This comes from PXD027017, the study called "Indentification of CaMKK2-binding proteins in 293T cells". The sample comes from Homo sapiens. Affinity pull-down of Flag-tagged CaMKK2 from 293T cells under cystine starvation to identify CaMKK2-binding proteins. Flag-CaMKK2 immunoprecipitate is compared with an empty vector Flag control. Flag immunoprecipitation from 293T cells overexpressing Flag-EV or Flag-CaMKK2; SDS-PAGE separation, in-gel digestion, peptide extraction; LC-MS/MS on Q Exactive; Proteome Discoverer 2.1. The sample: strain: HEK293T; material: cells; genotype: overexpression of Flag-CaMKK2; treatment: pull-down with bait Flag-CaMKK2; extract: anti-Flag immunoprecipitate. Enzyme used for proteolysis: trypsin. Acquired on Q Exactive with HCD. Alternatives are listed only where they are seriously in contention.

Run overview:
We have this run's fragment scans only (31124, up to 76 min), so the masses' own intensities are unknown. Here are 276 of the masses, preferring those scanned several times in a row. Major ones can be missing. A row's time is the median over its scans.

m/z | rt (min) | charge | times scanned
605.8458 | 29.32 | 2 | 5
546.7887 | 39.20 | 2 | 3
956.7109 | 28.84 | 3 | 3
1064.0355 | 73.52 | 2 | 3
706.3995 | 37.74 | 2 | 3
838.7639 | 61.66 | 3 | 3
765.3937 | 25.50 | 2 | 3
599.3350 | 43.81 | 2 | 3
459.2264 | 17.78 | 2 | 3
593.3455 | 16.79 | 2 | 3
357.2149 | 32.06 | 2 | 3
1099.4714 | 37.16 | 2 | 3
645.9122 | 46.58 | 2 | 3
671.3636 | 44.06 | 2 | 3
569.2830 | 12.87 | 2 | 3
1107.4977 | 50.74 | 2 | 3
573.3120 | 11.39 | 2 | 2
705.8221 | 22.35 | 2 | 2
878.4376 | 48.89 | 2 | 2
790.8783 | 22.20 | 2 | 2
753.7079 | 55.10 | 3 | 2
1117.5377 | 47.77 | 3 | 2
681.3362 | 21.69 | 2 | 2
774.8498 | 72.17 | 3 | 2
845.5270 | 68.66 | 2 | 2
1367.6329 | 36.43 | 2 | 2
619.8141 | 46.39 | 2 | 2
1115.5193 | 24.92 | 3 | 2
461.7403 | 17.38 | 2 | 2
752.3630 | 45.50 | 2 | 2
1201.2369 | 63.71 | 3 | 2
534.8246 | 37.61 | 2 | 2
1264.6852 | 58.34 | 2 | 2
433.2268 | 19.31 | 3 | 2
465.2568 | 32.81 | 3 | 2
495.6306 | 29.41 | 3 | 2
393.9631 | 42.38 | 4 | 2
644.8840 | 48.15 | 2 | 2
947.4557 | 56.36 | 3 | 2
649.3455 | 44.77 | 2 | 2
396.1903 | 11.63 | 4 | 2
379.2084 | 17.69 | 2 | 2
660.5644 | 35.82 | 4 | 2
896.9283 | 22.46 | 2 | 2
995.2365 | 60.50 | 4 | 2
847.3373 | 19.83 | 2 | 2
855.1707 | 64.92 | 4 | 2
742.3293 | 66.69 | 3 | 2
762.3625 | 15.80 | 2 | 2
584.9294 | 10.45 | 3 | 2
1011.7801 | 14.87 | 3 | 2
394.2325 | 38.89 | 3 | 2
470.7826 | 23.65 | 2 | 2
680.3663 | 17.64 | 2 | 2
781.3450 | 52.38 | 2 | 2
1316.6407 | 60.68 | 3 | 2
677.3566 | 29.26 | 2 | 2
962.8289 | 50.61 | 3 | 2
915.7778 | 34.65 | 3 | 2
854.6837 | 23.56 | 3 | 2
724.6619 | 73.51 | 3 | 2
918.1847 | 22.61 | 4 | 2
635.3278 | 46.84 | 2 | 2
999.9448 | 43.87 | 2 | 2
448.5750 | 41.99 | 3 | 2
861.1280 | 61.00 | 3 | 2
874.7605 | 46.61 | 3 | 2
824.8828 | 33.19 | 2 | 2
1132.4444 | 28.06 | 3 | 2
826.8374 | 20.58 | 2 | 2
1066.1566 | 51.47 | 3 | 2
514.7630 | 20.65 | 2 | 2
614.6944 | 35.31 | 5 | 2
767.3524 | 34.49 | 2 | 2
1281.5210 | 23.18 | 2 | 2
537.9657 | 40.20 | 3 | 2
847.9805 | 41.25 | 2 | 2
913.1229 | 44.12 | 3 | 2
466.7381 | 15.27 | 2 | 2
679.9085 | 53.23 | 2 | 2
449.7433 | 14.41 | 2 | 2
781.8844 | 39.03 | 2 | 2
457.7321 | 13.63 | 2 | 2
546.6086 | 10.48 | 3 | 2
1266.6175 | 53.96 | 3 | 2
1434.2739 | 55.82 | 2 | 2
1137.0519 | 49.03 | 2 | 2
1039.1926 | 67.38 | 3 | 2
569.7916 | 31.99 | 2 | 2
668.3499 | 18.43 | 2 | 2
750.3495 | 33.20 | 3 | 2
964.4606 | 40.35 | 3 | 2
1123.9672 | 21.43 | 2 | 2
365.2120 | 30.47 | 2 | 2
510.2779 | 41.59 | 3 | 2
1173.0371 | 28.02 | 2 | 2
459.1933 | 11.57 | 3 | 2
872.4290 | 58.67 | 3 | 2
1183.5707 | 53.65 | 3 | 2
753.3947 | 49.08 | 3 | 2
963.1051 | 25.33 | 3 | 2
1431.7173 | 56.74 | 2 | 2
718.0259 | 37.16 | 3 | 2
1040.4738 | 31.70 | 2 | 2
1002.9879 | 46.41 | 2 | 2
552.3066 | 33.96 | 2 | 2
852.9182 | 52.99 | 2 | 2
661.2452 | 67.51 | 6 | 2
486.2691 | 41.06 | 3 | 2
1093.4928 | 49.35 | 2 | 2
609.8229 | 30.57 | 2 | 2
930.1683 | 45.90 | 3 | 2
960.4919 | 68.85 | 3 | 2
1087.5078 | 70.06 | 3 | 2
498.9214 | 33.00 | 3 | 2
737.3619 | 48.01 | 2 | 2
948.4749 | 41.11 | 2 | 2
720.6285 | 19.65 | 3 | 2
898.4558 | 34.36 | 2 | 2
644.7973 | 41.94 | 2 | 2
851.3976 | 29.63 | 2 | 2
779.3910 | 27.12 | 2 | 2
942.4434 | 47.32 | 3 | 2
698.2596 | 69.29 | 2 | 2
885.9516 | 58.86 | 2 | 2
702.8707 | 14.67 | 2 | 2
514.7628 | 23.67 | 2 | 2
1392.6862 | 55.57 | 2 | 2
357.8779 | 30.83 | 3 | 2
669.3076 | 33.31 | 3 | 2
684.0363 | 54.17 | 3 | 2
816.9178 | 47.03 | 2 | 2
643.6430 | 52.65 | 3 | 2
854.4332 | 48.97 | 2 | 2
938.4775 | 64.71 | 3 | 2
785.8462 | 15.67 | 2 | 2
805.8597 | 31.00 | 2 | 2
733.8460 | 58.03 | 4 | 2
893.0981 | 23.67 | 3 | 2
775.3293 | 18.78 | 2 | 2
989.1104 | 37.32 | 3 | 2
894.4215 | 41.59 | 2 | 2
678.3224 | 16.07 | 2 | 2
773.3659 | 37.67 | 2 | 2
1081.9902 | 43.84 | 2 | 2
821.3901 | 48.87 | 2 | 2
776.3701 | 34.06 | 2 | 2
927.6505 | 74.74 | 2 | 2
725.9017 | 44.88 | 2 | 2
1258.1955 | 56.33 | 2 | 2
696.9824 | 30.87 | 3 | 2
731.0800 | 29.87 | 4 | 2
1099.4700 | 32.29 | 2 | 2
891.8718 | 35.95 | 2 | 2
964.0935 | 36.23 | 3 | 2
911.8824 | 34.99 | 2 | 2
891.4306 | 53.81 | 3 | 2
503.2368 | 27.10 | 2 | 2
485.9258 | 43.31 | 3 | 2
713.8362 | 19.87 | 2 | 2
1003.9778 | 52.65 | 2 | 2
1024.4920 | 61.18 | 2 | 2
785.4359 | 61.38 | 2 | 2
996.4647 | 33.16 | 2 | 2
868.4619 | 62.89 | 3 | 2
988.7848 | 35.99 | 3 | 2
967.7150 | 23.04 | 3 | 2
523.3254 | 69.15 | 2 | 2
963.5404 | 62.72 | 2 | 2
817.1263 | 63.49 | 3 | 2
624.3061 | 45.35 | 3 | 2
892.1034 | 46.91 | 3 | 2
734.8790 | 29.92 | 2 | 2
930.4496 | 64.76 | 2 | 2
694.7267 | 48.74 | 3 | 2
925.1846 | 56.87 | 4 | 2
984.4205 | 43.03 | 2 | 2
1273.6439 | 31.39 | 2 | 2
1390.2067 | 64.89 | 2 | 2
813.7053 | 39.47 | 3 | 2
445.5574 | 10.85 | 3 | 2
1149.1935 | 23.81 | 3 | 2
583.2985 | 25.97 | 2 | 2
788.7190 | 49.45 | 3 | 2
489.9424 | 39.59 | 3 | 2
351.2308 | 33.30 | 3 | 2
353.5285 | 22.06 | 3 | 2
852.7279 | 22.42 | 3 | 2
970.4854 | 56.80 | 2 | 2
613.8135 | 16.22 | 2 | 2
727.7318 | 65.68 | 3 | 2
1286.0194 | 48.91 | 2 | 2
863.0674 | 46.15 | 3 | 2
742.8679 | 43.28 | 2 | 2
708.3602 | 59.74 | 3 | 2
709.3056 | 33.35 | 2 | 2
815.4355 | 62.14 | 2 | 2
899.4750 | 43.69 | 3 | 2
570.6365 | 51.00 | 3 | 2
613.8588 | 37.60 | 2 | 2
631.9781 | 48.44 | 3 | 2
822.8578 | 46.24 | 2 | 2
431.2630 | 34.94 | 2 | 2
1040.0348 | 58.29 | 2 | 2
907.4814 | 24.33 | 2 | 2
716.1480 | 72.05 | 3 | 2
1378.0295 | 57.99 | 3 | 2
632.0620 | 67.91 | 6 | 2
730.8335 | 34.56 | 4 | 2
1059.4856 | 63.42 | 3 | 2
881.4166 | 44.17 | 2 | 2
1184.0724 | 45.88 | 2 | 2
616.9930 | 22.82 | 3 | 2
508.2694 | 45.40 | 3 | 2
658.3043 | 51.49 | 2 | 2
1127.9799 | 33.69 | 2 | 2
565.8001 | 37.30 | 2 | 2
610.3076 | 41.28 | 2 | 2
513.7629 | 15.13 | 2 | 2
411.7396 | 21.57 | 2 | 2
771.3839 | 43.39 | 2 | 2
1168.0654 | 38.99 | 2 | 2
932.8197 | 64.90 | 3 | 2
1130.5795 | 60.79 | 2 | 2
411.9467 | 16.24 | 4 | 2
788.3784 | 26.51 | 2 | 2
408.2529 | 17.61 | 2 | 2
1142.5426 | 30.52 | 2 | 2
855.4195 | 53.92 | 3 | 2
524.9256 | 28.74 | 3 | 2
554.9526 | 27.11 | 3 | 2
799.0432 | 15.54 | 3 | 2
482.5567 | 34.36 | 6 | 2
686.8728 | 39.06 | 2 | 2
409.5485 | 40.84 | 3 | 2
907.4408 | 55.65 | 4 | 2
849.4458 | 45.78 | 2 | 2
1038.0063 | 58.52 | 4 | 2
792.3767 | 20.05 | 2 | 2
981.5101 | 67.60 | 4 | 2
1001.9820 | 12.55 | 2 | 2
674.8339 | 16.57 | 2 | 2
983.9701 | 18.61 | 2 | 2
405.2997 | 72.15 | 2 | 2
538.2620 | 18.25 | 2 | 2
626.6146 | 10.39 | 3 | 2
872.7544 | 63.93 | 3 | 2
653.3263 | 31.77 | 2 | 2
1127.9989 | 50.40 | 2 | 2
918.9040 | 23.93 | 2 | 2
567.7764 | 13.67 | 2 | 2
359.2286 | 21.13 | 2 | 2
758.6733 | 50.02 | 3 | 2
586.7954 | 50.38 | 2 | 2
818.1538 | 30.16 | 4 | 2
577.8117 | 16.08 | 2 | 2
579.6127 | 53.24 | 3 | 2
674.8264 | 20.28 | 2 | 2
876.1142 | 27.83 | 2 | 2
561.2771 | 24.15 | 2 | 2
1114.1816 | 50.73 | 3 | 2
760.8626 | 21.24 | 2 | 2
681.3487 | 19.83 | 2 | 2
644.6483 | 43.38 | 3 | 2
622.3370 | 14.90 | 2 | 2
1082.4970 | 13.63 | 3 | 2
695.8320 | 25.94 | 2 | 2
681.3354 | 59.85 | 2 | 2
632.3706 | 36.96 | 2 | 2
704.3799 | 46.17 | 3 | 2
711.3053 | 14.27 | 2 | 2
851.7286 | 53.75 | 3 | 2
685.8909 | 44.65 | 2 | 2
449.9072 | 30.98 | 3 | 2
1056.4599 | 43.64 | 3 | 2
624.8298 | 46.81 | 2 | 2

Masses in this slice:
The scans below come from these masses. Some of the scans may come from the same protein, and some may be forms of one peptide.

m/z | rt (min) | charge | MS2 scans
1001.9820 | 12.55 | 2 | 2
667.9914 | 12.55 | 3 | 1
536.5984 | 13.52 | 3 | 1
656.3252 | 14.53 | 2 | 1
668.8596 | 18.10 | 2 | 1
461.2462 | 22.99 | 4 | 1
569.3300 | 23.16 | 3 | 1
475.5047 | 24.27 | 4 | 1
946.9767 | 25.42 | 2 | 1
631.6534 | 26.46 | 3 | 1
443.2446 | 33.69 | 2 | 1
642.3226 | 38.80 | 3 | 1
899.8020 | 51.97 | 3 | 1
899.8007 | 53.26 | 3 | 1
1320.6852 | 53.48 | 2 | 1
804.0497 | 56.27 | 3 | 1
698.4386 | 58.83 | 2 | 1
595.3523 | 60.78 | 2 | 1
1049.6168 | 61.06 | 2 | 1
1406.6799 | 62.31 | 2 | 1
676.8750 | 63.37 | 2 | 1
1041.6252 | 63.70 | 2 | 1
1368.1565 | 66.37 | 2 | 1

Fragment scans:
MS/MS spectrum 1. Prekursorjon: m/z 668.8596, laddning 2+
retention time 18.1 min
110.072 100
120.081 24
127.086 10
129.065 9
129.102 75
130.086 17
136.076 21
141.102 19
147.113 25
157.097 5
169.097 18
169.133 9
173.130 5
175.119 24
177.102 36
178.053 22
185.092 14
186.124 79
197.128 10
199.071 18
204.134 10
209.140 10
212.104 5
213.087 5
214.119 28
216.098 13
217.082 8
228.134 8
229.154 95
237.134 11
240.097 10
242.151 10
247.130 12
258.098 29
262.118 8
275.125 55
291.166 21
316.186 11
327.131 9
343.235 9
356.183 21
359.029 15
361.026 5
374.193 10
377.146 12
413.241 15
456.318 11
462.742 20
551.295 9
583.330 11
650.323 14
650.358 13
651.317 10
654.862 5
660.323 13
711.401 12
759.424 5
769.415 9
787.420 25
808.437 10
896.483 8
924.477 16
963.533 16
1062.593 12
Proposed peptide: HHVLQTAHPSPL - 0.99
From: Uracil-DNA glycosylase (UNG, P13051)
Peak annotations:
* 110.072 = imm(H)
* 229.154 = y2
* 275.125 = b2
* 787.420 = b7
* 356.183 = b3-H2O
* 462.742 = b8²⁺
* 924.477 = b8
* 963.533 = y9
* 413.241 = y4
* 247.130 = a2
* 1062.593 = y10
* 316.186 = y3
* 374.193 = b3
* 769.415 = b7-H2O
* 896.483 = a8
* 759.424 = a7

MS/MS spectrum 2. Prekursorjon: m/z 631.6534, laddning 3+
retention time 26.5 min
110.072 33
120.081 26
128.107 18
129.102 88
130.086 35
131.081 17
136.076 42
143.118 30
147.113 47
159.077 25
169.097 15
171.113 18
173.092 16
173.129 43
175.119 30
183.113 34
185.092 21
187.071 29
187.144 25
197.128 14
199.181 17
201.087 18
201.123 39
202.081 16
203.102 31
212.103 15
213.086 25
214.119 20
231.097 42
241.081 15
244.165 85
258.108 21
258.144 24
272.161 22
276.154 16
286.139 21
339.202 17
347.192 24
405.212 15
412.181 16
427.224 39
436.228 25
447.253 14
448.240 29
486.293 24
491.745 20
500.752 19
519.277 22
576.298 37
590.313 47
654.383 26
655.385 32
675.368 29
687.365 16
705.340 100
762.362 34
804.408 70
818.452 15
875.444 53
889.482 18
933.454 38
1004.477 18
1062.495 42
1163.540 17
Proposed peptide: (+57.02)-TLKGETTTEAVDAATAEK - 0.85
From: Immunoglobulin G-binding protein G (spg, P06654, Streptococcus sp.), a common contaminant
Peak annotations:
* 705.340 = y7
* 129.102 = y1-H2O
* 244.165 = a2
* 804.408 = y8
* 875.444 = y9
* 147.113 = y1
* 590.313 = y6
* 130.086 = y1-NH3
* 448.240 = y4
* 159.077 = b1
* 436.228 = b8-H2O²⁺
* 258.144 = y2-H2O
* 347.192 = y3
* 272.161 = b2
* 519.277 = y5
* 286.139 = int. AVD
* 258.108 = int. DAA
* 500.752 = b9-H2O²⁺
* 1004.477 = y10
* 131.081 = a1
* 276.154 = y2
* 687.365 = b6

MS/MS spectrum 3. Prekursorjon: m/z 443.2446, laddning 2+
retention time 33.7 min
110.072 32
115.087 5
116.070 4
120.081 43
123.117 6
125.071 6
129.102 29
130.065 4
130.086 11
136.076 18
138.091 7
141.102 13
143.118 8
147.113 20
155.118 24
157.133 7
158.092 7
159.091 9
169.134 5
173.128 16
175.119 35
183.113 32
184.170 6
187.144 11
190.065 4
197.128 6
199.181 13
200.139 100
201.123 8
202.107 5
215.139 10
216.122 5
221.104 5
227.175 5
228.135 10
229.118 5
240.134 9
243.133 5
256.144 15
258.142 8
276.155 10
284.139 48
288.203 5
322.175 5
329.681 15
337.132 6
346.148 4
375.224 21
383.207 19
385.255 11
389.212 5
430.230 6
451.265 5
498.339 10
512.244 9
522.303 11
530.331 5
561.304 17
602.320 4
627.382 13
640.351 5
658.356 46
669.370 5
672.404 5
Proposed peptide: NLPWVEK - 0.85
From: Replication factor C subunit 5 (RFC5, P40937)
Peak annotations:
* 200.139 = a2
* 658.356 = y5
* 129.102 = y1-H2O
* 375.224 = y3
* 147.113 = y1
* 383.207 = int. PWV
* 561.304 = y4
* 329.681 = y5²⁺
* 130.086 = y1-NH3
* 276.155 = y2
* 228.135 = b2
* 159.091 = imm(W)
* 258.142 = y2-H2O
* 640.351 = y5-H2O

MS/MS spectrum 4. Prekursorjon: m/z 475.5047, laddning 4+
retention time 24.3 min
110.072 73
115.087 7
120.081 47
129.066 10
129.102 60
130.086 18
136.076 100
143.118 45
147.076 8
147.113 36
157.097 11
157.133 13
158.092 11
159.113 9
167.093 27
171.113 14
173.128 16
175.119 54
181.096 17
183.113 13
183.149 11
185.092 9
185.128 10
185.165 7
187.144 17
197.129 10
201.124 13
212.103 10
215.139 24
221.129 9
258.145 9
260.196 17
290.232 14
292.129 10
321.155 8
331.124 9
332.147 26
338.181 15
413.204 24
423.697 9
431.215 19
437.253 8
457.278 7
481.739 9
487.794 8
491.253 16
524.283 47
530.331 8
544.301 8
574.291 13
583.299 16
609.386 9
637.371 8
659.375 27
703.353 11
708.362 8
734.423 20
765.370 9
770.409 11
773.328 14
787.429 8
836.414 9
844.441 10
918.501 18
Proposed peptide: HH(+57.02)VLQTAHPSPLSVYR - 0.25; or H(+57.02)HVLQTAHPSPLSVYR - 0.25; or (+57.02)-HHVLQTAHPSPLSVYR - 0.20
The doubt is over which residue is modified.
From: Uracil-DNA glycosylase (UNG, P13051), if the peptide is right
Peak annotations for the leading candidate:
* 136.076 = imm(Y)
* 110.072 = imm(H)
* 175.119 = y1
* 524.283 = y4
* 332.147 = b2
* 413.204 = b3-H2O
* 734.423 = y6
* 431.215 = b3
* 918.501 = y8
* 583.299 = b10²⁺
* 491.253 = b8²⁺
* 173.128 = int. LS-CO
* 338.181 = y2
* 201.124 = int. LS
* 183.113 = int. LS-H2O
* 574.291 = b10-H2O²⁺
* 158.092 = y1-NH3
* 157.097 = int. PS-CO
* 844.441 = b7
* 185.092 = int. PS
* 544.301 = b4
* 321.155 = y2-NH3
* 437.253 = y3
* 637.371 = y5

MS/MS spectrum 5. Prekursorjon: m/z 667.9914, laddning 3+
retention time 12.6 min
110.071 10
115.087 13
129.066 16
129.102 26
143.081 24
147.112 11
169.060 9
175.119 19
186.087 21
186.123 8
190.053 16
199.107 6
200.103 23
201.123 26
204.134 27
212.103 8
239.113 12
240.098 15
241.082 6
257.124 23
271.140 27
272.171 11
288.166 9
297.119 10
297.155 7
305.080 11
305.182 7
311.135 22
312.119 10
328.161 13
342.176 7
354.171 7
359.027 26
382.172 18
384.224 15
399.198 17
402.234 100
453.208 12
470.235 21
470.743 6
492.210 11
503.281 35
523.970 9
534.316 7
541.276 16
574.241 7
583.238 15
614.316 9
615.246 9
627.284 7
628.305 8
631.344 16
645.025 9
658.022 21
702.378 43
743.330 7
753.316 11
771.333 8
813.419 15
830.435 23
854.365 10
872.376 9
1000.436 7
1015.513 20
Proposed peptide: AAQQAASSSGQGQQAQTPTGK - 0.99
From: Casein kinase I isoform alpha (CSNK1A1, P48729)
Peak annotations:
* 402.234 = y4
* 702.378 = y7
* 503.281 = y5
* 204.134 = y2
* 271.140 = b3
* 129.102 = y1-H2O
* 143.081 = b2
* 830.435 = y8
* 257.124 = int. QQ
* 200.103 = int. AQ
* 186.087 = int. GQ
* 470.235 = b5
* 1015.513 = y10
* 382.172 = b4-NH3
* 399.198 = b4
* 541.276 = b6
* 631.344 = y6
* 384.224 = y4-H2O
* 328.161 = int. AQQ
* 115.087 = a2
* 453.208 = b5-NH3
* 147.112 = y1
* 614.316 = y6-NH3
* 628.305 = b7
* 186.123 = y2-H2O
* 305.182 = y3
* 199.107 = int. TP
* 470.743 = y9-H2O²⁺

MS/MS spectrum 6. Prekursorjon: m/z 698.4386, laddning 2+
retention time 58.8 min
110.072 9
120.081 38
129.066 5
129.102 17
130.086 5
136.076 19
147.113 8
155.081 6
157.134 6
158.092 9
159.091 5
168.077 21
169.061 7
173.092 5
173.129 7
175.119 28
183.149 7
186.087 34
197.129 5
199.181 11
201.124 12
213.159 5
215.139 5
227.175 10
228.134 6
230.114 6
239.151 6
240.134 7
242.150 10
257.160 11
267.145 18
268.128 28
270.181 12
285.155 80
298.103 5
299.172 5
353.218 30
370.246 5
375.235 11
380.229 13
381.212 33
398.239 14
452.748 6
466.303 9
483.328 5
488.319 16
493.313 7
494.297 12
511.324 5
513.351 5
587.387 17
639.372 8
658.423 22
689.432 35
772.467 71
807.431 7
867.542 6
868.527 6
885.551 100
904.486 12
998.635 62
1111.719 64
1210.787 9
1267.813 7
Proposed peptide: QGVLLLNAVLTVR - 0.99
From: Uracil-DNA glycosylase (UNG, P13051)
Peak annotations:
* 885.551 = y8
* 285.155 = b3
* 772.467 = y7
* 1111.719 = y10
* 998.635 = y9
* 689.432 = precursor-H2O²⁺
* 186.087 = b2
* 381.212 = b4-NH3
* 175.119 = y1
* 268.128 = b3-NH3
* 658.423 = y6
* 168.077 = b2-H2O
* 267.145 = b3-H2O
* 587.387 = y5
* 488.319 = y4
* 398.239 = b4
* 380.229 = b4-H2O
* 494.297 = b5-NH3
* 270.181 = int. GVL
* 201.124 = int. TV
* 375.235 = y3
* 257.160 = a3
* 199.181 = int. LL-CO
* 227.175 = int. LL
* 1210.787 = y11
* 158.092 = a2
* 493.313 = b5-H2O
* 169.061 = b2-NH3
* 173.129 = int. TV-CO
* 1267.813 = y12
* 228.134 = int. LN
* 867.542 = y8-H2O
* 868.527 = y8-NH3
* 197.129 = int. LT-H2O
* 299.172 = int. LNA
* 213.159 = int. VL
* 370.246 = a4
* 215.139 = int. LT
* 511.324 = b5
* 483.328 = a5

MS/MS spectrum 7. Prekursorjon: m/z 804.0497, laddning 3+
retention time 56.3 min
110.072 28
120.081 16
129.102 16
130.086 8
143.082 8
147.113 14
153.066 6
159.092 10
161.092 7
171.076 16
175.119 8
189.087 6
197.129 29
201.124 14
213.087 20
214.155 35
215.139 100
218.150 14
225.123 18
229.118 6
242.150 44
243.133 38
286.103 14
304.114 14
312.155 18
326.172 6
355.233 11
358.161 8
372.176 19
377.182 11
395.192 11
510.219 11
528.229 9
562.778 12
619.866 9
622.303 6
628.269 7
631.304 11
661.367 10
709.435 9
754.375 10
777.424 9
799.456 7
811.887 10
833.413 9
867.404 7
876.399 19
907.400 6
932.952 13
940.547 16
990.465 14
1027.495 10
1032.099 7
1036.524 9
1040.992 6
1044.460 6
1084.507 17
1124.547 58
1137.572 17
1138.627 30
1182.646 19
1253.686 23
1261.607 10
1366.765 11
Proposed peptide: ELSTDIEDFVHPGHGDLSGWAK - 0.99
From: Uracil-DNA glycosylase (UNG, P13051)
Peak annotations:
* 215.139 = a2
* 1124.547 = y11
* 243.133 = b2
* 110.072 = imm(H)
* 312.155 = b3-H2O
* 225.123 = b2-H2O
* 1084.507 = y20²⁺
* 129.102 = y1-H2O
* 120.081 = imm(F)
* 171.076 = int. ST-H2O
* 147.113 = y1
* 218.150 = y2
* 201.124 = y2-NH3
* 286.103 = int. STD-H2O
* 304.114 = int. STD
* 990.465 = y18²⁺
* 932.952 = y17²⁺
* 562.778 = y11²⁺
* 631.304 = y12²⁺
* 811.887 = y15²⁺
* 1261.607 = y12
* 661.367 = y6
* 1027.495 = y10
* 159.092 = imm(W)
* 754.375 = y14²⁺
* 833.413 = y8
* 528.229 = b5-H2O
* 130.086 = y1-NH3
* 358.161 = int. DIE
* 161.092 = int. ST-CO
* 867.404 = y16-H2O²⁺
* 622.303 = y12-H2O²⁺
* 189.087 = int. ST
* 1040.992 = y19²⁺
* 229.118 = int. DI

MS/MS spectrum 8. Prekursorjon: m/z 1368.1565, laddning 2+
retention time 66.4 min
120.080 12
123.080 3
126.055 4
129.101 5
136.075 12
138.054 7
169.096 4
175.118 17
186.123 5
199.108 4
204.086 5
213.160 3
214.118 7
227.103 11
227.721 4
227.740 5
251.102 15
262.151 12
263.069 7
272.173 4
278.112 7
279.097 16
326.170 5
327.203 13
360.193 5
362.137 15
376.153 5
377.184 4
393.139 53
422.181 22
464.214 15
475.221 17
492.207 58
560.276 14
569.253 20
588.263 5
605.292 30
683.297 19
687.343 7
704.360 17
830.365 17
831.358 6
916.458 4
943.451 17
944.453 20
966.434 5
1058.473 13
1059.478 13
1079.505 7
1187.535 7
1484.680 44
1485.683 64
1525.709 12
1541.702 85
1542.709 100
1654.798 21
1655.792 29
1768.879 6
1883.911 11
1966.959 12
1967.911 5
Proposed peptide: DYNVLVM(+15.99)DLLGPSLEDLFNFC(+57.02)SR isolated at M+2 - 0.99
From: Casein kinase I isoform alpha (CSNK1A1, P48729)
Peak annotations:
* 1542.709 = y13 isotope
* 1541.702 = y13
* 1485.683 = y12 isotope
* 492.207 = b4
* 393.139 = b3
* 1484.680 = y12
* 605.292 = b5
* 1655.792 = y14 isotope
* 422.181 = y3
* 1654.798 = y14
* 569.253 = y4
* 944.453 = y7 isotope
* 683.297 = y5
* 704.360 = b6
* 475.221 = int. LVM(+15.99)D
* 943.451 = y7
* 830.365 = y6
* 175.118 = y1
* 279.097 = b2
* 464.214 = a4
* 251.102 = a2
* 362.137 = int. VM(+15.99)D
* 327.203 = int. NVL
* 1059.478 = y8 isotope
* 1058.473 = y8
* 136.075 = imm(Y)
* 262.151 = y2
* 120.080 = imm(F)
* 1079.505 = b9
* 278.112 = int. YN
* 263.069 = int. M(+15.99)D
* 214.118 = int. NV
* 687.343 = b6-NH3
* 966.434 = b8
* 360.193 = int. LVM(+15.99)
* 376.153 = int. M(+15.99)DL
* 186.123 = int. NV-CO
* 588.263 = b5-NH3
* 377.184 = int. YNV
* 213.160 = int. VL

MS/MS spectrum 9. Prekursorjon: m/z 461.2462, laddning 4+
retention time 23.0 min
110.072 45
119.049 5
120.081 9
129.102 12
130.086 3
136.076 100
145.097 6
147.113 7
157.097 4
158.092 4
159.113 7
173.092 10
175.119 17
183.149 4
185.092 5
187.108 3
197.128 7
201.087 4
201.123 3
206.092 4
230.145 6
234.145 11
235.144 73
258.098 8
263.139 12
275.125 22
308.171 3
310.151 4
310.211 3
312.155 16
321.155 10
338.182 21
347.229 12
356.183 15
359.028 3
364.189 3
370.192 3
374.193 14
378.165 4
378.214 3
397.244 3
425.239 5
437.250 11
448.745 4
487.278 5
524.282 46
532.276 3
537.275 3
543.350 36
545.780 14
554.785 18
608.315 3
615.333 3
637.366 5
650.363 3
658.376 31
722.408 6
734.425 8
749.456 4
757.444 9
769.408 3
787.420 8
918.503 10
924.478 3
Against scan 1, this peptide measures about 505.25 Da heavier. The peaks in common include that scan's b2, b3, b7 and b8. Moved by the same mass: that scan's y4 to 918.503 (y8 here).
Proposed peptide: HHVLQTAHPSPLSVYR - 0.90
From: Uracil-DNA glycosylase (UNG, P13051)
Peak annotations:
* 136.076 = imm(Y)
* 524.282 = y4
* 110.072 = imm(H)
* 275.125 = b2
* 338.182 = y2
* 554.785 = b10²⁺
* 175.119 = y1
* 356.183 = b3-H2O
* 545.780 = b10-H2O²⁺
* 374.193 = b3
* 437.250 = y3
* 321.155 = y2-NH3
* 918.503 = y8
* 173.092 = int. TA
* 787.420 = b7
* 734.425 = y6
* 159.113 = int. SV-CO
* 145.097 = int. TA-CO
* 637.366 = y5
* 487.278 = b4
* 185.092 = int. PS
* 158.092 = y1-NH3
* 310.151 = int. TAH
* 157.097 = int. PS-CO
* 397.244 = int. PLSV
* 308.171 = b5²⁺
* 769.408 = b7-H2O
* 924.478 = b8
* 370.192 = b10³⁺
* 201.123 = int. LS
* 187.108 = int. SV
* 615.333 = b5
Likely interfering peptide: YVDPVISK, charge 2, m/z 460.76; its peaks: y1 147.113, y2 234.145, b2 263.139, y3 347.229, b3 378.165, y5 543.350, y6 658.376, y7 757.444

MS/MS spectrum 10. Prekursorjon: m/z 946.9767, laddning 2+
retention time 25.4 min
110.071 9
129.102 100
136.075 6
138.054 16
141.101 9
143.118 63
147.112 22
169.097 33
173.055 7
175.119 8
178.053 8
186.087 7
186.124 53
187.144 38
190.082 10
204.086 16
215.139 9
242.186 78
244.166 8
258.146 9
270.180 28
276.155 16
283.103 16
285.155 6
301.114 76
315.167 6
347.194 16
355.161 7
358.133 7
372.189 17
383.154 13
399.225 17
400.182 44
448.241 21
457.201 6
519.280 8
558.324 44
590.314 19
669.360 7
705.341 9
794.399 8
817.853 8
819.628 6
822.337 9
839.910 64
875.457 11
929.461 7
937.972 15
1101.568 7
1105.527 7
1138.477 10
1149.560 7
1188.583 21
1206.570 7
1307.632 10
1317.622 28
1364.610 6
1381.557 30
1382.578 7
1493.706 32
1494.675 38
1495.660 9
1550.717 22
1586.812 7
The same neutral mass as scan 2, at another charge. A modification may sit on another residue here, which would move the fragments between the two sites. Recurring here: that scan's y1, y2, y3, y4, y5, y6 and y7.
Proposed peptide: TLKGE(+57.02)TTTEAVDAATAEK - 0.80; or TLK(+57.02)GETTTEAVDAATAEK - 0.10
The doubt is over which residue is modified.
From: Immunoglobulin G-binding protein G (spg, P06654, Streptococcus sp.), a common contaminant
Peak annotations for the leading candidate:
* 129.102 = y1-H2O
* 839.910 = y16²⁺
* 187.144 = a2
* 1493.706 = y14
* 1550.717 = y15
* 147.112 = y1
* 448.241 = y4
* 1188.583 = y12-H2O
* 590.314 = y6
* 372.189 = int. KGE(+57.02)
* 276.155 = y2
* 347.194 = y3
* 937.972 = precursor-H2O²⁺
* 1307.632 = y13
* 258.146 = y2-H2O
* 215.139 = b2
* 705.341 = y7
* 519.280 = y5
* 669.360 = b6-H2O
* 1105.527 = y11
* 315.167 = int. AATA

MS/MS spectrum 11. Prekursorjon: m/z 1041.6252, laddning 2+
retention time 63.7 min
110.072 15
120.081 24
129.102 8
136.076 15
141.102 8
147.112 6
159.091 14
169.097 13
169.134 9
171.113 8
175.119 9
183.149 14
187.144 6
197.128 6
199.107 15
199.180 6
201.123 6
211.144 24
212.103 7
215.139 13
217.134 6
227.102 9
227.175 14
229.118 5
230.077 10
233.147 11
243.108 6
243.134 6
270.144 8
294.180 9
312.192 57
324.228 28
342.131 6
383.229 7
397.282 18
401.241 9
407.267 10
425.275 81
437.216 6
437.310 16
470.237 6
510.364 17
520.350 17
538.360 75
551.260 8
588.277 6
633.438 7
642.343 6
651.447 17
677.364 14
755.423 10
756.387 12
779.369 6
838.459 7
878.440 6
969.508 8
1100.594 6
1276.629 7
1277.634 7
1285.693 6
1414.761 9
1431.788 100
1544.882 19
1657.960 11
Proposed peptide: TPIIIIPAATTSLITMLNAK - 0.90
From: Parafibromin (CDC73, Q6P1J9)
Peak annotations:
* 1431.788 = y14
* 425.275 = b4
* 538.360 = b5
* 312.192 = b3
* 324.228 = int. PII
* 211.144 = int. PI
* 1544.882 = y15
* 397.282 = a4
* 520.350 = b5-H2O
* 510.364 = a5
* 651.447 = b6
* 437.310 = int. PIII
* 199.107 = b2
* 677.364 = y6
* 227.175 = int. II
* 183.149 = int. PI-CO
* 169.097 = int. PA
* 215.139 = int. IT
* 1657.960 = y16
* 407.267 = b4-H2O
* 294.180 = b3-H2O
* 1414.761 = y14-NH3
* 129.102 = y1-H2O
* 141.102 = int. PA-CO
* 171.113 = a2
* 633.438 = b6-H2O
* 187.144 = int. IT-CO
* 199.180 = int. II-CO
* 147.112 = y1
* 201.123 = y2-NH3
* 197.128 = int. IT-H2O

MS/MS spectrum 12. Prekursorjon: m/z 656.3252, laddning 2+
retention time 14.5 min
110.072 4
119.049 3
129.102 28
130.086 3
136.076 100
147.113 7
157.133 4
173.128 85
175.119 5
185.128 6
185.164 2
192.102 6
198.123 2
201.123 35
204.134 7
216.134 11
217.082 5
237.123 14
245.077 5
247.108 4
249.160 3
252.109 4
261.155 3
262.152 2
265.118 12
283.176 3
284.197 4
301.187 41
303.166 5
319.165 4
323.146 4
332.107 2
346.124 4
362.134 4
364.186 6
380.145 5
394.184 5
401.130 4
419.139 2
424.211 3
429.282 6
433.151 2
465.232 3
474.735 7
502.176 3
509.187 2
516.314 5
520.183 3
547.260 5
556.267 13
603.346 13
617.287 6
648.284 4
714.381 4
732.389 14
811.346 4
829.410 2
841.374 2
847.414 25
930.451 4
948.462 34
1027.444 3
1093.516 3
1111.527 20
Proposed peptide: SLYTDESSKPGK - 0.99
From: Nucleolar and spindle-associated protein 1 (NUSAP1, Q9BXS6)
Peak annotations:
* 136.076 = imm(Y)
* 173.128 = a2
* 301.187 = y3
* 201.123 = b2
* 948.462 = y9
* 129.102 = y1-H2O
* 847.414 = y8
* 1111.527 = y10
* 732.389 = y7
* 237.123 = int. YT-CO
* 556.267 = y10²⁺
* 603.346 = y6
* 265.118 = int. YT
* 216.134 = int. SK
* 474.735 = y9²⁺
* 147.113 = y1
* 204.134 = y2
* 364.186 = b3
* 429.282 = y4
* 516.314 = y5
* 217.082 = int. TD
* 303.166 = int. SSK
* 547.260 = y10-H2O²⁺
* 380.145 = int. YTD
* 245.077 = int. DE
* 362.134 = int. YTD-H2O
* 714.381 = y7-H2O
* 346.124 = int. TDE
* 930.451 = y9-H2O
* 247.108 = int. YT-H2O
* 130.086 = y1-NH3
* 1093.516 = y10-H2O
* 424.211 = y8²⁺
* 465.232 = b4
* 283.176 = y3-H2O
* 332.107 = int. DES
* 198.123 = int. SK-H2O
* 509.187 = int. YTDE
* 419.139 = int. DESS
* 829.410 = y8-H2O

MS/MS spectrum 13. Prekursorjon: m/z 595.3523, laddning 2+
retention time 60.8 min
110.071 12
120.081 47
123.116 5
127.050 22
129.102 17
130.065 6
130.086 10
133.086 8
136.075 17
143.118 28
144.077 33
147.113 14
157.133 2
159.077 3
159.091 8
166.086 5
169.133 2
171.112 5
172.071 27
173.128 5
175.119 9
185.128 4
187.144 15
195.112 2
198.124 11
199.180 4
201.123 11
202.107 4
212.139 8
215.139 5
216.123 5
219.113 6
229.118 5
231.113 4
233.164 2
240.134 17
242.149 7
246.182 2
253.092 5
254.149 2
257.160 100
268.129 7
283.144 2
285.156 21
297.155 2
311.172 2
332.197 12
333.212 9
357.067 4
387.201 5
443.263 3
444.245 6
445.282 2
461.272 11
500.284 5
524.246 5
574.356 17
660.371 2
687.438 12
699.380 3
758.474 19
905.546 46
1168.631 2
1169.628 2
Proposed peptide: (+57.02)-NIFAILQSVK - 0.85
From: Parafibromin (CDC73, Q6P1J9)
Peak annotations:
* 257.160 = a2
* 120.081 = imm(F)
* 905.546 = y8
* 144.077 = a1
* 172.071 = b1
* 285.156 = b2
* 758.474 = y7
* 574.356 = y5
* 129.102 = y1-H2O
* 147.113 = y1
* 332.197 = int. IFA
* 687.438 = y6
* 461.272 = y4
* 130.086 = y1-NH3
* 333.212 = y3
* 242.149 = int. LQ
* 268.129 = b2-NH3
* 444.245 = y4-NH3
* 219.113 = int. FA
* 185.128 = int. AI
* 443.263 = y4-H2O
* 157.133 = int. AI-CO
* 246.182 = y2
* 445.282 = int. IFAI

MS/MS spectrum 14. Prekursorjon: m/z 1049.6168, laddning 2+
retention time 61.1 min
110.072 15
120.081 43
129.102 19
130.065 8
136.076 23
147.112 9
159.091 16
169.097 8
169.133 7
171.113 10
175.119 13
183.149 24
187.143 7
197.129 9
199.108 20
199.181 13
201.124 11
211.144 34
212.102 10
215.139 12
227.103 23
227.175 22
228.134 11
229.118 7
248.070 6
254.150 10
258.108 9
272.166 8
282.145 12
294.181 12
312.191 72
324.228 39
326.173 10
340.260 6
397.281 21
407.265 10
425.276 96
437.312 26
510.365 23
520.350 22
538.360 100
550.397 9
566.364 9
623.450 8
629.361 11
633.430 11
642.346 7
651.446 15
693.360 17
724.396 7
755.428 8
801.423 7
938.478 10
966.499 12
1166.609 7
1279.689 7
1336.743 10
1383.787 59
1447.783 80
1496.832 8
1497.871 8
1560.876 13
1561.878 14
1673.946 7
Compared with scan 11, this peptide measures about 15.98 Da heavier. The peaks in common include scan 11's b2, b3, b4, b5, b6 and y1. Shifted by that mass: that scan's y6 to 693.360, y14 to 1447.783, y15 to 1560.876, y16 to 1673.946.
Proposed peptide: TPIIIIPAATTSLITM(+15.99)LNAK - 0.90
From: Parafibromin (CDC73, Q6P1J9)
Peak annotations:
* 538.360 = b5
* 425.276 = b4
* 1447.783 = y14
* 312.191 = b3
* 1383.787 = y14-CH4SO
* 324.228 = int. PII
* 211.144 = int. PI
* 437.312 = int. PIII
* 183.149 = int. PI-CO
* 510.365 = a5
* 520.350 = b5-H2O
* 227.175 = int. II
* 397.281 = a4
* 199.108 = b2
* 129.102 = y1-H2O
* 693.360 = y6
* 651.446 = b6
* 1561.878 = y15 isotope
* 1560.876 = y15
* 199.181 = int. II-CO
* 215.139 = int. IT
* 294.181 = b3-H2O
* 633.430 = b6-H2O
* 228.134 = int. LN
* 201.124 = y2-NH3
* 629.361 = y6-CH4SO
* 171.113 = a2
* 407.265 = b4-H2O
* 197.129 = int. IT-H2O
* 147.112 = y1
* 550.397 = int. PIIII
* 623.450 = a6
* 169.097 = int. PA
* 1673.946 = y16
* 187.143 = int. IT-CO
* 1279.689 = y12
* 724.396 = y14²⁺
* 340.260 = int. III

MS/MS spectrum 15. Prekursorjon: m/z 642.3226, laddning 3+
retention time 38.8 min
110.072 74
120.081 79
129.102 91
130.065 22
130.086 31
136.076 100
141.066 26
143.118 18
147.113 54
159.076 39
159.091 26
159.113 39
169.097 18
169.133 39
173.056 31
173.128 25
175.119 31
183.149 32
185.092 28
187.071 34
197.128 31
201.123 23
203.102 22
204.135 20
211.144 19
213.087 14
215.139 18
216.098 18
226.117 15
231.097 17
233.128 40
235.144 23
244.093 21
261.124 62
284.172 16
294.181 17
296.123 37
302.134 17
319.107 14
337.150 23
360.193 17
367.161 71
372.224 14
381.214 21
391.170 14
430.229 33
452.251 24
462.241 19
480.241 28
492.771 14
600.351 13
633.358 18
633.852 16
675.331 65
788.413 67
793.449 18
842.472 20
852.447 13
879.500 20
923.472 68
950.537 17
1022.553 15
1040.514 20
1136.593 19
Proposed peptide: GETTTEAVDAATAEK(+57.02)VFK - 0.20; or GETTTEAVDAATAE(+57.02)KVFK - 0.15
The doubt is over which residue is modified.
From: Immunoglobulin G-binding protein G (spg, P06654, Streptococcus sp.), a common contaminant, if the peptide is right
Peak annotations for the leading candidate:
* 129.102 = y1-H2O
* 120.081 = imm(F)
* 147.113 = y1
* 159.076 = a2
* 187.071 = b2
* 130.086 = y1-NH3
* 197.128 = y3²⁺
* 381.214 = y6-NH3²⁺
* 879.500 = y7
* 1136.593 = y10
* 950.537 = y8
* 294.181 = y2

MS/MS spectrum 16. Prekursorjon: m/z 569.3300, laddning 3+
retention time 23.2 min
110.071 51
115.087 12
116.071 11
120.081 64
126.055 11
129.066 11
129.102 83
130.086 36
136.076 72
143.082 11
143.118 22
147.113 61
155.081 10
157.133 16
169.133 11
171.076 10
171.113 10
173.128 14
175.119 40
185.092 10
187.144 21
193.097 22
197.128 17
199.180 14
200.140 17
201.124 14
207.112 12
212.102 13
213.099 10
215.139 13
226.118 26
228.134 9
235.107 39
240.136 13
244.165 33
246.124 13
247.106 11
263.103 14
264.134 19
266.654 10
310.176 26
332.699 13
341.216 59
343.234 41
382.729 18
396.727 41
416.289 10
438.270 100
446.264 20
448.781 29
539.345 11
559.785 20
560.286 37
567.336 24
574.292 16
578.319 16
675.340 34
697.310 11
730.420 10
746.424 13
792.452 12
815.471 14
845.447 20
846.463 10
Proposed peptide: GRPK(+57.02)APQVYTIPPPK - 0.35; or (+57.02)-GRPKAPQVYTIPPPK - 0.25
The doubt is over which residue is modified.
Peak annotations for the leading candidate:
* 438.270 = y4
* 129.102 = y1-H2O
* 136.076 = imm(Y)
* 147.113 = y1
* 341.216 = y3
* 396.727 = b7²⁺
* 130.086 = y1-NH3
* 244.165 = y2
* 567.336 = b5
* 446.264 = b8²⁺
* 578.319 = b10²⁺
* 815.471 = y7
* 332.699 = b6²⁺
* 792.452 = b7
* 539.345 = a5
* 171.113 = y3²⁺

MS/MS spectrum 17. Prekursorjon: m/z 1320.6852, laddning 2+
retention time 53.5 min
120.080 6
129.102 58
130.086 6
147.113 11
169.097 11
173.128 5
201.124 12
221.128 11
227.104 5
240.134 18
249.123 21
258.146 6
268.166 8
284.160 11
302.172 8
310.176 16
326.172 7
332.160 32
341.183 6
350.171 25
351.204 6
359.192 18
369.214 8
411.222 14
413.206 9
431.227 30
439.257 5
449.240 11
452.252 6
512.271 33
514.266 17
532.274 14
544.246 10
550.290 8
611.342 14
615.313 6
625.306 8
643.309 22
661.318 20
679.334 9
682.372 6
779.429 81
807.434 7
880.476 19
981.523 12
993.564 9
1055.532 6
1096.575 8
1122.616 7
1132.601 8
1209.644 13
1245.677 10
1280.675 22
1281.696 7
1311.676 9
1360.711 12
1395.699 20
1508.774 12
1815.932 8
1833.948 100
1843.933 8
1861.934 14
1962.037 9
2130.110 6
Proposed peptide: TFTVTEKPEVIDASELTPAVTTYK - 0.99
From: Immunoglobulin G-binding protein G (spg, P06654, Streptococcus sp.), a common contaminant
Peak annotations:
* 1833.948 = y17
* 779.429 = y7
* 129.102 = y1-H2O
* 512.271 = y4
* 332.160 = b3-H2O
* 431.227 = b4-H2O
* 350.171 = b3
* 1280.675 = y12
* 249.123 = b2
* 661.318 = b6-H2O
* 1395.699 = y13
* 880.476 = y8
* 240.134 = int. EK-H2O
* 359.192 = int. TEK
* 310.176 = y2
* 532.274 = b5-H2O
* 1861.934 = b17
* 611.342 = y5
* 411.222 = y3
* 1209.644 = y11
* 1508.774 = y14
* 1360.711 = b12
* 201.124 = int. TV
* 981.523 = y18²⁺
* 147.113 = y1
* 221.128 = a2
* 284.160 = int. TVT-H2O
* 449.240 = b4
* 169.097 = int. PA
* 1245.677 = b11
* 1962.037 = y18
* 993.564 = y9
* 1311.676 = precursor-H2O²⁺
* 679.334 = b6
* 550.290 = b5
* 1132.601 = b10
* 302.172 = int. TVT
* 1843.933 = b17-H2O
* 1815.932 = y17-H2O
* 268.166 = int. PAV
* 1096.575 = y20²⁺
* 369.214 = int. TPAV
* 807.434 = b7
* 326.172 = int. PEV
* 1122.616 = y10
* 258.146 = int. EK
* 120.080 = imm(F)
* 341.183 = int. TEK-H2O
* 130.086 = y1-NH3
* 682.372 = y6
* 227.104 = int. PE
* 173.128 = int. TV-CO
* 439.257 = int. PEVI

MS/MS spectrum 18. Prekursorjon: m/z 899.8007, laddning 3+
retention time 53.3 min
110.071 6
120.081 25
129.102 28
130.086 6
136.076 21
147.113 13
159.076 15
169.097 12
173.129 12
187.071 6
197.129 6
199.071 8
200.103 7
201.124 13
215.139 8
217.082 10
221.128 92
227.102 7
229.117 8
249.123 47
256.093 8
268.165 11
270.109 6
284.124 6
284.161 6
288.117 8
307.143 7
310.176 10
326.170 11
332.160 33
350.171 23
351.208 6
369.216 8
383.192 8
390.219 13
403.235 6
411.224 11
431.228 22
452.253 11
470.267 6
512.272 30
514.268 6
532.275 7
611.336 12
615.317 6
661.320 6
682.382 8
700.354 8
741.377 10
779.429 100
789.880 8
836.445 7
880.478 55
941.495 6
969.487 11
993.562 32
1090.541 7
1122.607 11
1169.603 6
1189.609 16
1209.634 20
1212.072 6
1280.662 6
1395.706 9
Proposed peptide: TFTVTEK(+57.02)PEVIDASELTPAVTTYK - 0.40; or TFTVTEKPE(+57.02)VIDASELTPAVTTYK - 0.30
The doubt is over which residue is modified.
From: Immunoglobulin G-binding protein G (spg, P06654, Streptococcus sp.), a common contaminant, if the peptide is right
Peak annotations for the leading candidate:
* 779.429 = y7
* 221.128 = a2
* 880.478 = y8
* 249.123 = b2
* 332.160 = b3-H2O
* 993.562 = y9
* 512.272 = y4
* 129.102 = y1-H2O
* 120.081 = imm(F)
* 350.171 = b3
* 431.228 = b4-H2O
* 136.076 = imm(Y)
* 1209.634 = y11
* 1189.609 = b10
* 159.076 = int. AS
* 201.124 = int. TV
* 390.219 = y7²⁺
* 147.113 = y1
* 173.129 = int. TV-CO
* 169.097 = int. PA
* 611.336 = y5
* 411.224 = y3
* 1122.607 = y10
* 268.165 = int. PAV
* 326.170 = int. PEV
* 217.082 = int. SE
* 310.176 = y2
* 1395.706 = y13
* 229.117 = int. EV
* 369.216 = int. TPAV
* 288.117 = int. ASE
* 700.354 = b12-H2O²⁺
* 682.382 = y6
* 199.071 = int. SE-H2O
* 215.139 = int. LT
* 1090.541 = b9
* 227.102 = int. PE
* 532.275 = b5-H2O
* 1280.662 = y12
* 661.320 = b6-H2O
* 197.129 = int. LT-H2O
* 130.086 = y1-NH3
* 270.109 = int. ASE-H2O
* 187.071 = int. DA

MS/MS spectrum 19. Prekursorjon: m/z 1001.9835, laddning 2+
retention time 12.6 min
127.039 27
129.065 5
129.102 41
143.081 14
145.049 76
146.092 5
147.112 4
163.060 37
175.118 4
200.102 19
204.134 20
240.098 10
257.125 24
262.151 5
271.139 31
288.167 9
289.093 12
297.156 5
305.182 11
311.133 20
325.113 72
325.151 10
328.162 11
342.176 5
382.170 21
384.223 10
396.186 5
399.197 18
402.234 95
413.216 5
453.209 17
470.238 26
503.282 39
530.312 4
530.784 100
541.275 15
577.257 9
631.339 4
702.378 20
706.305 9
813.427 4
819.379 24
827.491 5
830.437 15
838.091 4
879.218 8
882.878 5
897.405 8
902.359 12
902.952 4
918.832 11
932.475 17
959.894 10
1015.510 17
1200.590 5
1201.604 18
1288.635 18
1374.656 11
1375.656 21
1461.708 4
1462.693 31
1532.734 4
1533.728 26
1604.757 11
Proposed peptide: AAQQAASSSGQGQQAQTPTGK isolated at M+1 - 0.75; or AAQQAASSSGQ(+0.98)GQQAQTPTGK - 0.10
The extra dalton could be deamidation or an isotope peak.
From: Casein kinase I isoform alpha (CSNK1A1, P48729)
Peak annotations for the leading candidate:
* 402.234 = y4
* 129.102 = y1-H2O
* 503.282 = y5
* 271.139 = b3
* 1533.728 = y16 isotope
* 470.238 = b5
* 382.170 = b4-NH3
* 1375.656 = y14 isotope
* 702.378 = y7
* 204.134 = y2
* 1201.604 = y12 isotope
* 399.197 = b4
* 453.209 = b5-NH3
* 1015.510 = y10
* 830.437 = y8
* 541.275 = b6
* 143.081 = b2
* 305.182 = y3
* 328.162 = int. AQQ
* 1374.656 = y14
* 384.223 = y4-H2O
* 1200.590 = y12
* 631.339 = y6
* 147.112 = y1
* 1532.734 = y16

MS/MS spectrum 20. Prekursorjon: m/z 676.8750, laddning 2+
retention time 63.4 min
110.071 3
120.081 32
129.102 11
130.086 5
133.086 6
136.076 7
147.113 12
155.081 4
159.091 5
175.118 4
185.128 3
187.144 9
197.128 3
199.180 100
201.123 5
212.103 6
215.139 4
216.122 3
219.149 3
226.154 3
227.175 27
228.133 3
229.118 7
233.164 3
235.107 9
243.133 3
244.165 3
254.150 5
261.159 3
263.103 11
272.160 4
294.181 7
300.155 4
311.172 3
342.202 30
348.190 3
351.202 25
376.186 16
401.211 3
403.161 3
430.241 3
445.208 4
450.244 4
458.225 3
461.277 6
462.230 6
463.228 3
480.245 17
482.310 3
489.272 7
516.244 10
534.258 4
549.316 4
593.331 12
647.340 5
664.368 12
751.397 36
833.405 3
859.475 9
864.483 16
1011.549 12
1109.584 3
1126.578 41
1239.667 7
Proposed peptide: IIDFLSALEGFK - 0.99
From: DNA mismatch repair protein Msh6 (MSH6, P52701)
Peak annotations:
* 199.180 = a2
* 1126.578 = y10
* 751.397 = y7
* 120.081 = imm(F)
* 342.202 = b3
* 227.175 = b2
* 351.202 = y3
* 480.245 = y4
* 864.483 = y8
* 376.186 = int. IDF
* 593.331 = y5
* 147.113 = y1
* 1011.549 = y9
* 664.368 = y6
* 129.102 = y1-H2O
* 263.103 = int. DF
* 235.107 = int. DF-CO
* 294.181 = y2
* 1239.667 = y11
* 489.272 = b4
* 229.118 = int. ID
* 461.277 = a4
* 462.230 = y4-H2O
* 130.086 = y1-NH3
* 647.340 = y6-NH3
* 201.123 = int. LS
* 254.150 = int. LSA-H2O
* 215.139 = int. LE-CO
* 272.160 = int. LSA
* 300.155 = int. LEG
* 243.133 = int. LE
* 233.164 = int. FL-CO
* 261.159 = int. FL
* 185.128 = int. AL
* 348.190 = int. FLS

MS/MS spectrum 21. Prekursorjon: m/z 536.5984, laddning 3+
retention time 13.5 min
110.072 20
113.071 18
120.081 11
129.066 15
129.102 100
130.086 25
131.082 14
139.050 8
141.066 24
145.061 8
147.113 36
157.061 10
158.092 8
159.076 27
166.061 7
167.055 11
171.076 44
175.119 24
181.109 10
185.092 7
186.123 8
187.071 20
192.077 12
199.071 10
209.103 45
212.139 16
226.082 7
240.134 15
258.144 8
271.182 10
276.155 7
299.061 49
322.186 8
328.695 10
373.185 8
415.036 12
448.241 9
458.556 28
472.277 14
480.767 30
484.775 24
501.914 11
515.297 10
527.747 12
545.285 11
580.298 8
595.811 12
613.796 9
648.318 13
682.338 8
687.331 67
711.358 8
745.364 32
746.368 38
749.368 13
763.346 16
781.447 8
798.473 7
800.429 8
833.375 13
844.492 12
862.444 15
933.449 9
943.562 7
Proposed peptide: GETTTK(+57.02)AVDAETAEK - 0.65; or (+57.02)-GETTTKAVDAETAEK - 0.05
The doubt is over which residue is modified.
From: Immunoglobulin G-binding protein G (spg, P06654, Streptococcus sp.), a common contaminant, if the peptide is right
Peak annotations for the leading candidate:
* 129.102 = y1-H2O
* 746.368 = b7
* 147.113 = y1
* 159.076 = a2
* 130.086 = y1-NH3
* 187.071 = b2
* 763.346 = y7
* 648.318 = y6
* 933.449 = y9
* 448.241 = y4
* 258.144 = y2-H2O
* 711.358 = y13²⁺
* 276.155 = y2

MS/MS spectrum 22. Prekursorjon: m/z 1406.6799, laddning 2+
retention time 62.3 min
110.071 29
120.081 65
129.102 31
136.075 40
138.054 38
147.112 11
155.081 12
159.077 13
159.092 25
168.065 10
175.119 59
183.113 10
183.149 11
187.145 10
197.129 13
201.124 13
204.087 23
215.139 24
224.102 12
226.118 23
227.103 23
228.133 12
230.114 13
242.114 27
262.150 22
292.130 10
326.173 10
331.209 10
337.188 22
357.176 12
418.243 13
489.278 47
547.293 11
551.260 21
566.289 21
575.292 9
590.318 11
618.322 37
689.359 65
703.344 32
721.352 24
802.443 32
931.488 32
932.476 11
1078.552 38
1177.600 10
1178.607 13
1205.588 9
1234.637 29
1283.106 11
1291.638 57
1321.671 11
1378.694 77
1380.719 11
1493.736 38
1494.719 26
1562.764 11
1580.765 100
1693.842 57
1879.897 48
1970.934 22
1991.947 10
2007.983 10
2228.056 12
Proposed peptide: no reliable match

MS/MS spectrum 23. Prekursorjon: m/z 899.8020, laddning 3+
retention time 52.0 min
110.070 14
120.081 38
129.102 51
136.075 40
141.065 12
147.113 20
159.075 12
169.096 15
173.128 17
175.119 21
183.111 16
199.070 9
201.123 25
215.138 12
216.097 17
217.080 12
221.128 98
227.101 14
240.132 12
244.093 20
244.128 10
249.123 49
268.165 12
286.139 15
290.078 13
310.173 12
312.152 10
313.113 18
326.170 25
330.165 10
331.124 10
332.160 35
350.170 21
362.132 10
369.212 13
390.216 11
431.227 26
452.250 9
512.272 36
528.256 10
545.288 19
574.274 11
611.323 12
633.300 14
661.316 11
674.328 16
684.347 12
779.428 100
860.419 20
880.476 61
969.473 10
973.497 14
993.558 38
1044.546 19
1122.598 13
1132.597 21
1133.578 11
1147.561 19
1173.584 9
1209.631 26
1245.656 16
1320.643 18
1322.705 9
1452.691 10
Proposed peptide: none found

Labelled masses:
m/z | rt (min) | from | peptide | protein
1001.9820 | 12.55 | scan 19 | AAQQAASSSGQGQQAQTPTGK isolated at M+1 (uncertain) | CSNK1A1
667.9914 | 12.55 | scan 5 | AAQQAASSSGQGQQAQTPTGK | CSNK1A1
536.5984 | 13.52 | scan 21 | GETTTK(+57.02)AVDAETAEK (uncertain) | spg of Streptococcus sp., a contaminant, if the peptide is right
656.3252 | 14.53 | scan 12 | SLYTDESSKPGK | NUSAP1
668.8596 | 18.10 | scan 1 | HHVLQTAHPSPL | UNG
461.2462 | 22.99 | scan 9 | HHVLQTAHPSPLSVYR | UNG
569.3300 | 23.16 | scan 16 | GRPK(+57.02)APQVYTIPPPK (only a guess) | -
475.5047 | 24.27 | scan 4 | HH(+57.02)VLQTAHPSPLSVYR (only a guess) | UNG, if the peptide is right
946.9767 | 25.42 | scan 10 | TLKGE(+57.02)TTTEAVDAATAEK (site uncertain) | spg of Streptococcus sp., a contaminant
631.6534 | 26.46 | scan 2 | (+57.02)-TLKGETTTEAVDAATAEK | spg of Streptococcus sp., a contaminant
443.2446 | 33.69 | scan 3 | NLPWVEK | RFC5
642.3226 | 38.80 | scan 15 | GETTTEAVDAATAEK(+57.02)VFK (only a guess) | spg of Streptococcus sp., a contaminant, if the peptide is right
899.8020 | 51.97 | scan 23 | not assigned | -
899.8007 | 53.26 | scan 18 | TFTVTEK(+57.02)PEVIDASELTPAVTTYK (only a guess) | spg of Streptococcus sp., a contaminant, if the peptide is right
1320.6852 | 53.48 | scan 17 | TFTVTEKPEVIDASELTPAVTTYK | spg of Streptococcus sp., a contaminant
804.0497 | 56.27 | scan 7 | ELSTDIEDFVHPGHGDLSGWAK | UNG
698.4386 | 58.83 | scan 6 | QGVLLLNAVLTVR | UNG
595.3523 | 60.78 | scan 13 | (+57.02)-NIFAILQSVK | CDC73
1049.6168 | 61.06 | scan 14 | TPIIIIPAATTSLITM(+15.99)LNAK | CDC73
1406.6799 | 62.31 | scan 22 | not assigned | -
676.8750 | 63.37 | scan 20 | IIDFLSALEGFK | MSH6
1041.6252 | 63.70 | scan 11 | TPIIIIPAATTSLITMLNAK | CDC73
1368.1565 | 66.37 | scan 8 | DYNVLVM(+15.99)DLLGPSLEDLFNFC(+57.02)SR isolated at M+2 | CSNK1A1

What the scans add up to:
- Scans 1, 6, 7 and 9: 4 peptides of Uracil-DNA glycosylase (UNG, P13051). These scans cover residues 185-219 and 270-285 of its 313 residues. Scan 4 may belong here too.
- Scans 2, 10 and 17: 2 peptides of Immunoglobulin G-binding protein G (spg, P06654, Streptococcus sp.), a common contaminant. These scans cover residues 237-254 and 277-300 of its 448 residues. Scans 15, 18 and 21 may belong here too.
- Scans 5, 8 and 19: 2 peptides of Casein kinase I isoform alpha (CSNK1A1, P48729). These scans cover residues 84-106 and 305-325 of its 337 residues.
- Scans 11, 13 and 14: 2 peptides of Parafibromin (CDC73, Q6P1J9). These scans cover residues 248-257 and 359-378 of its 531 residues.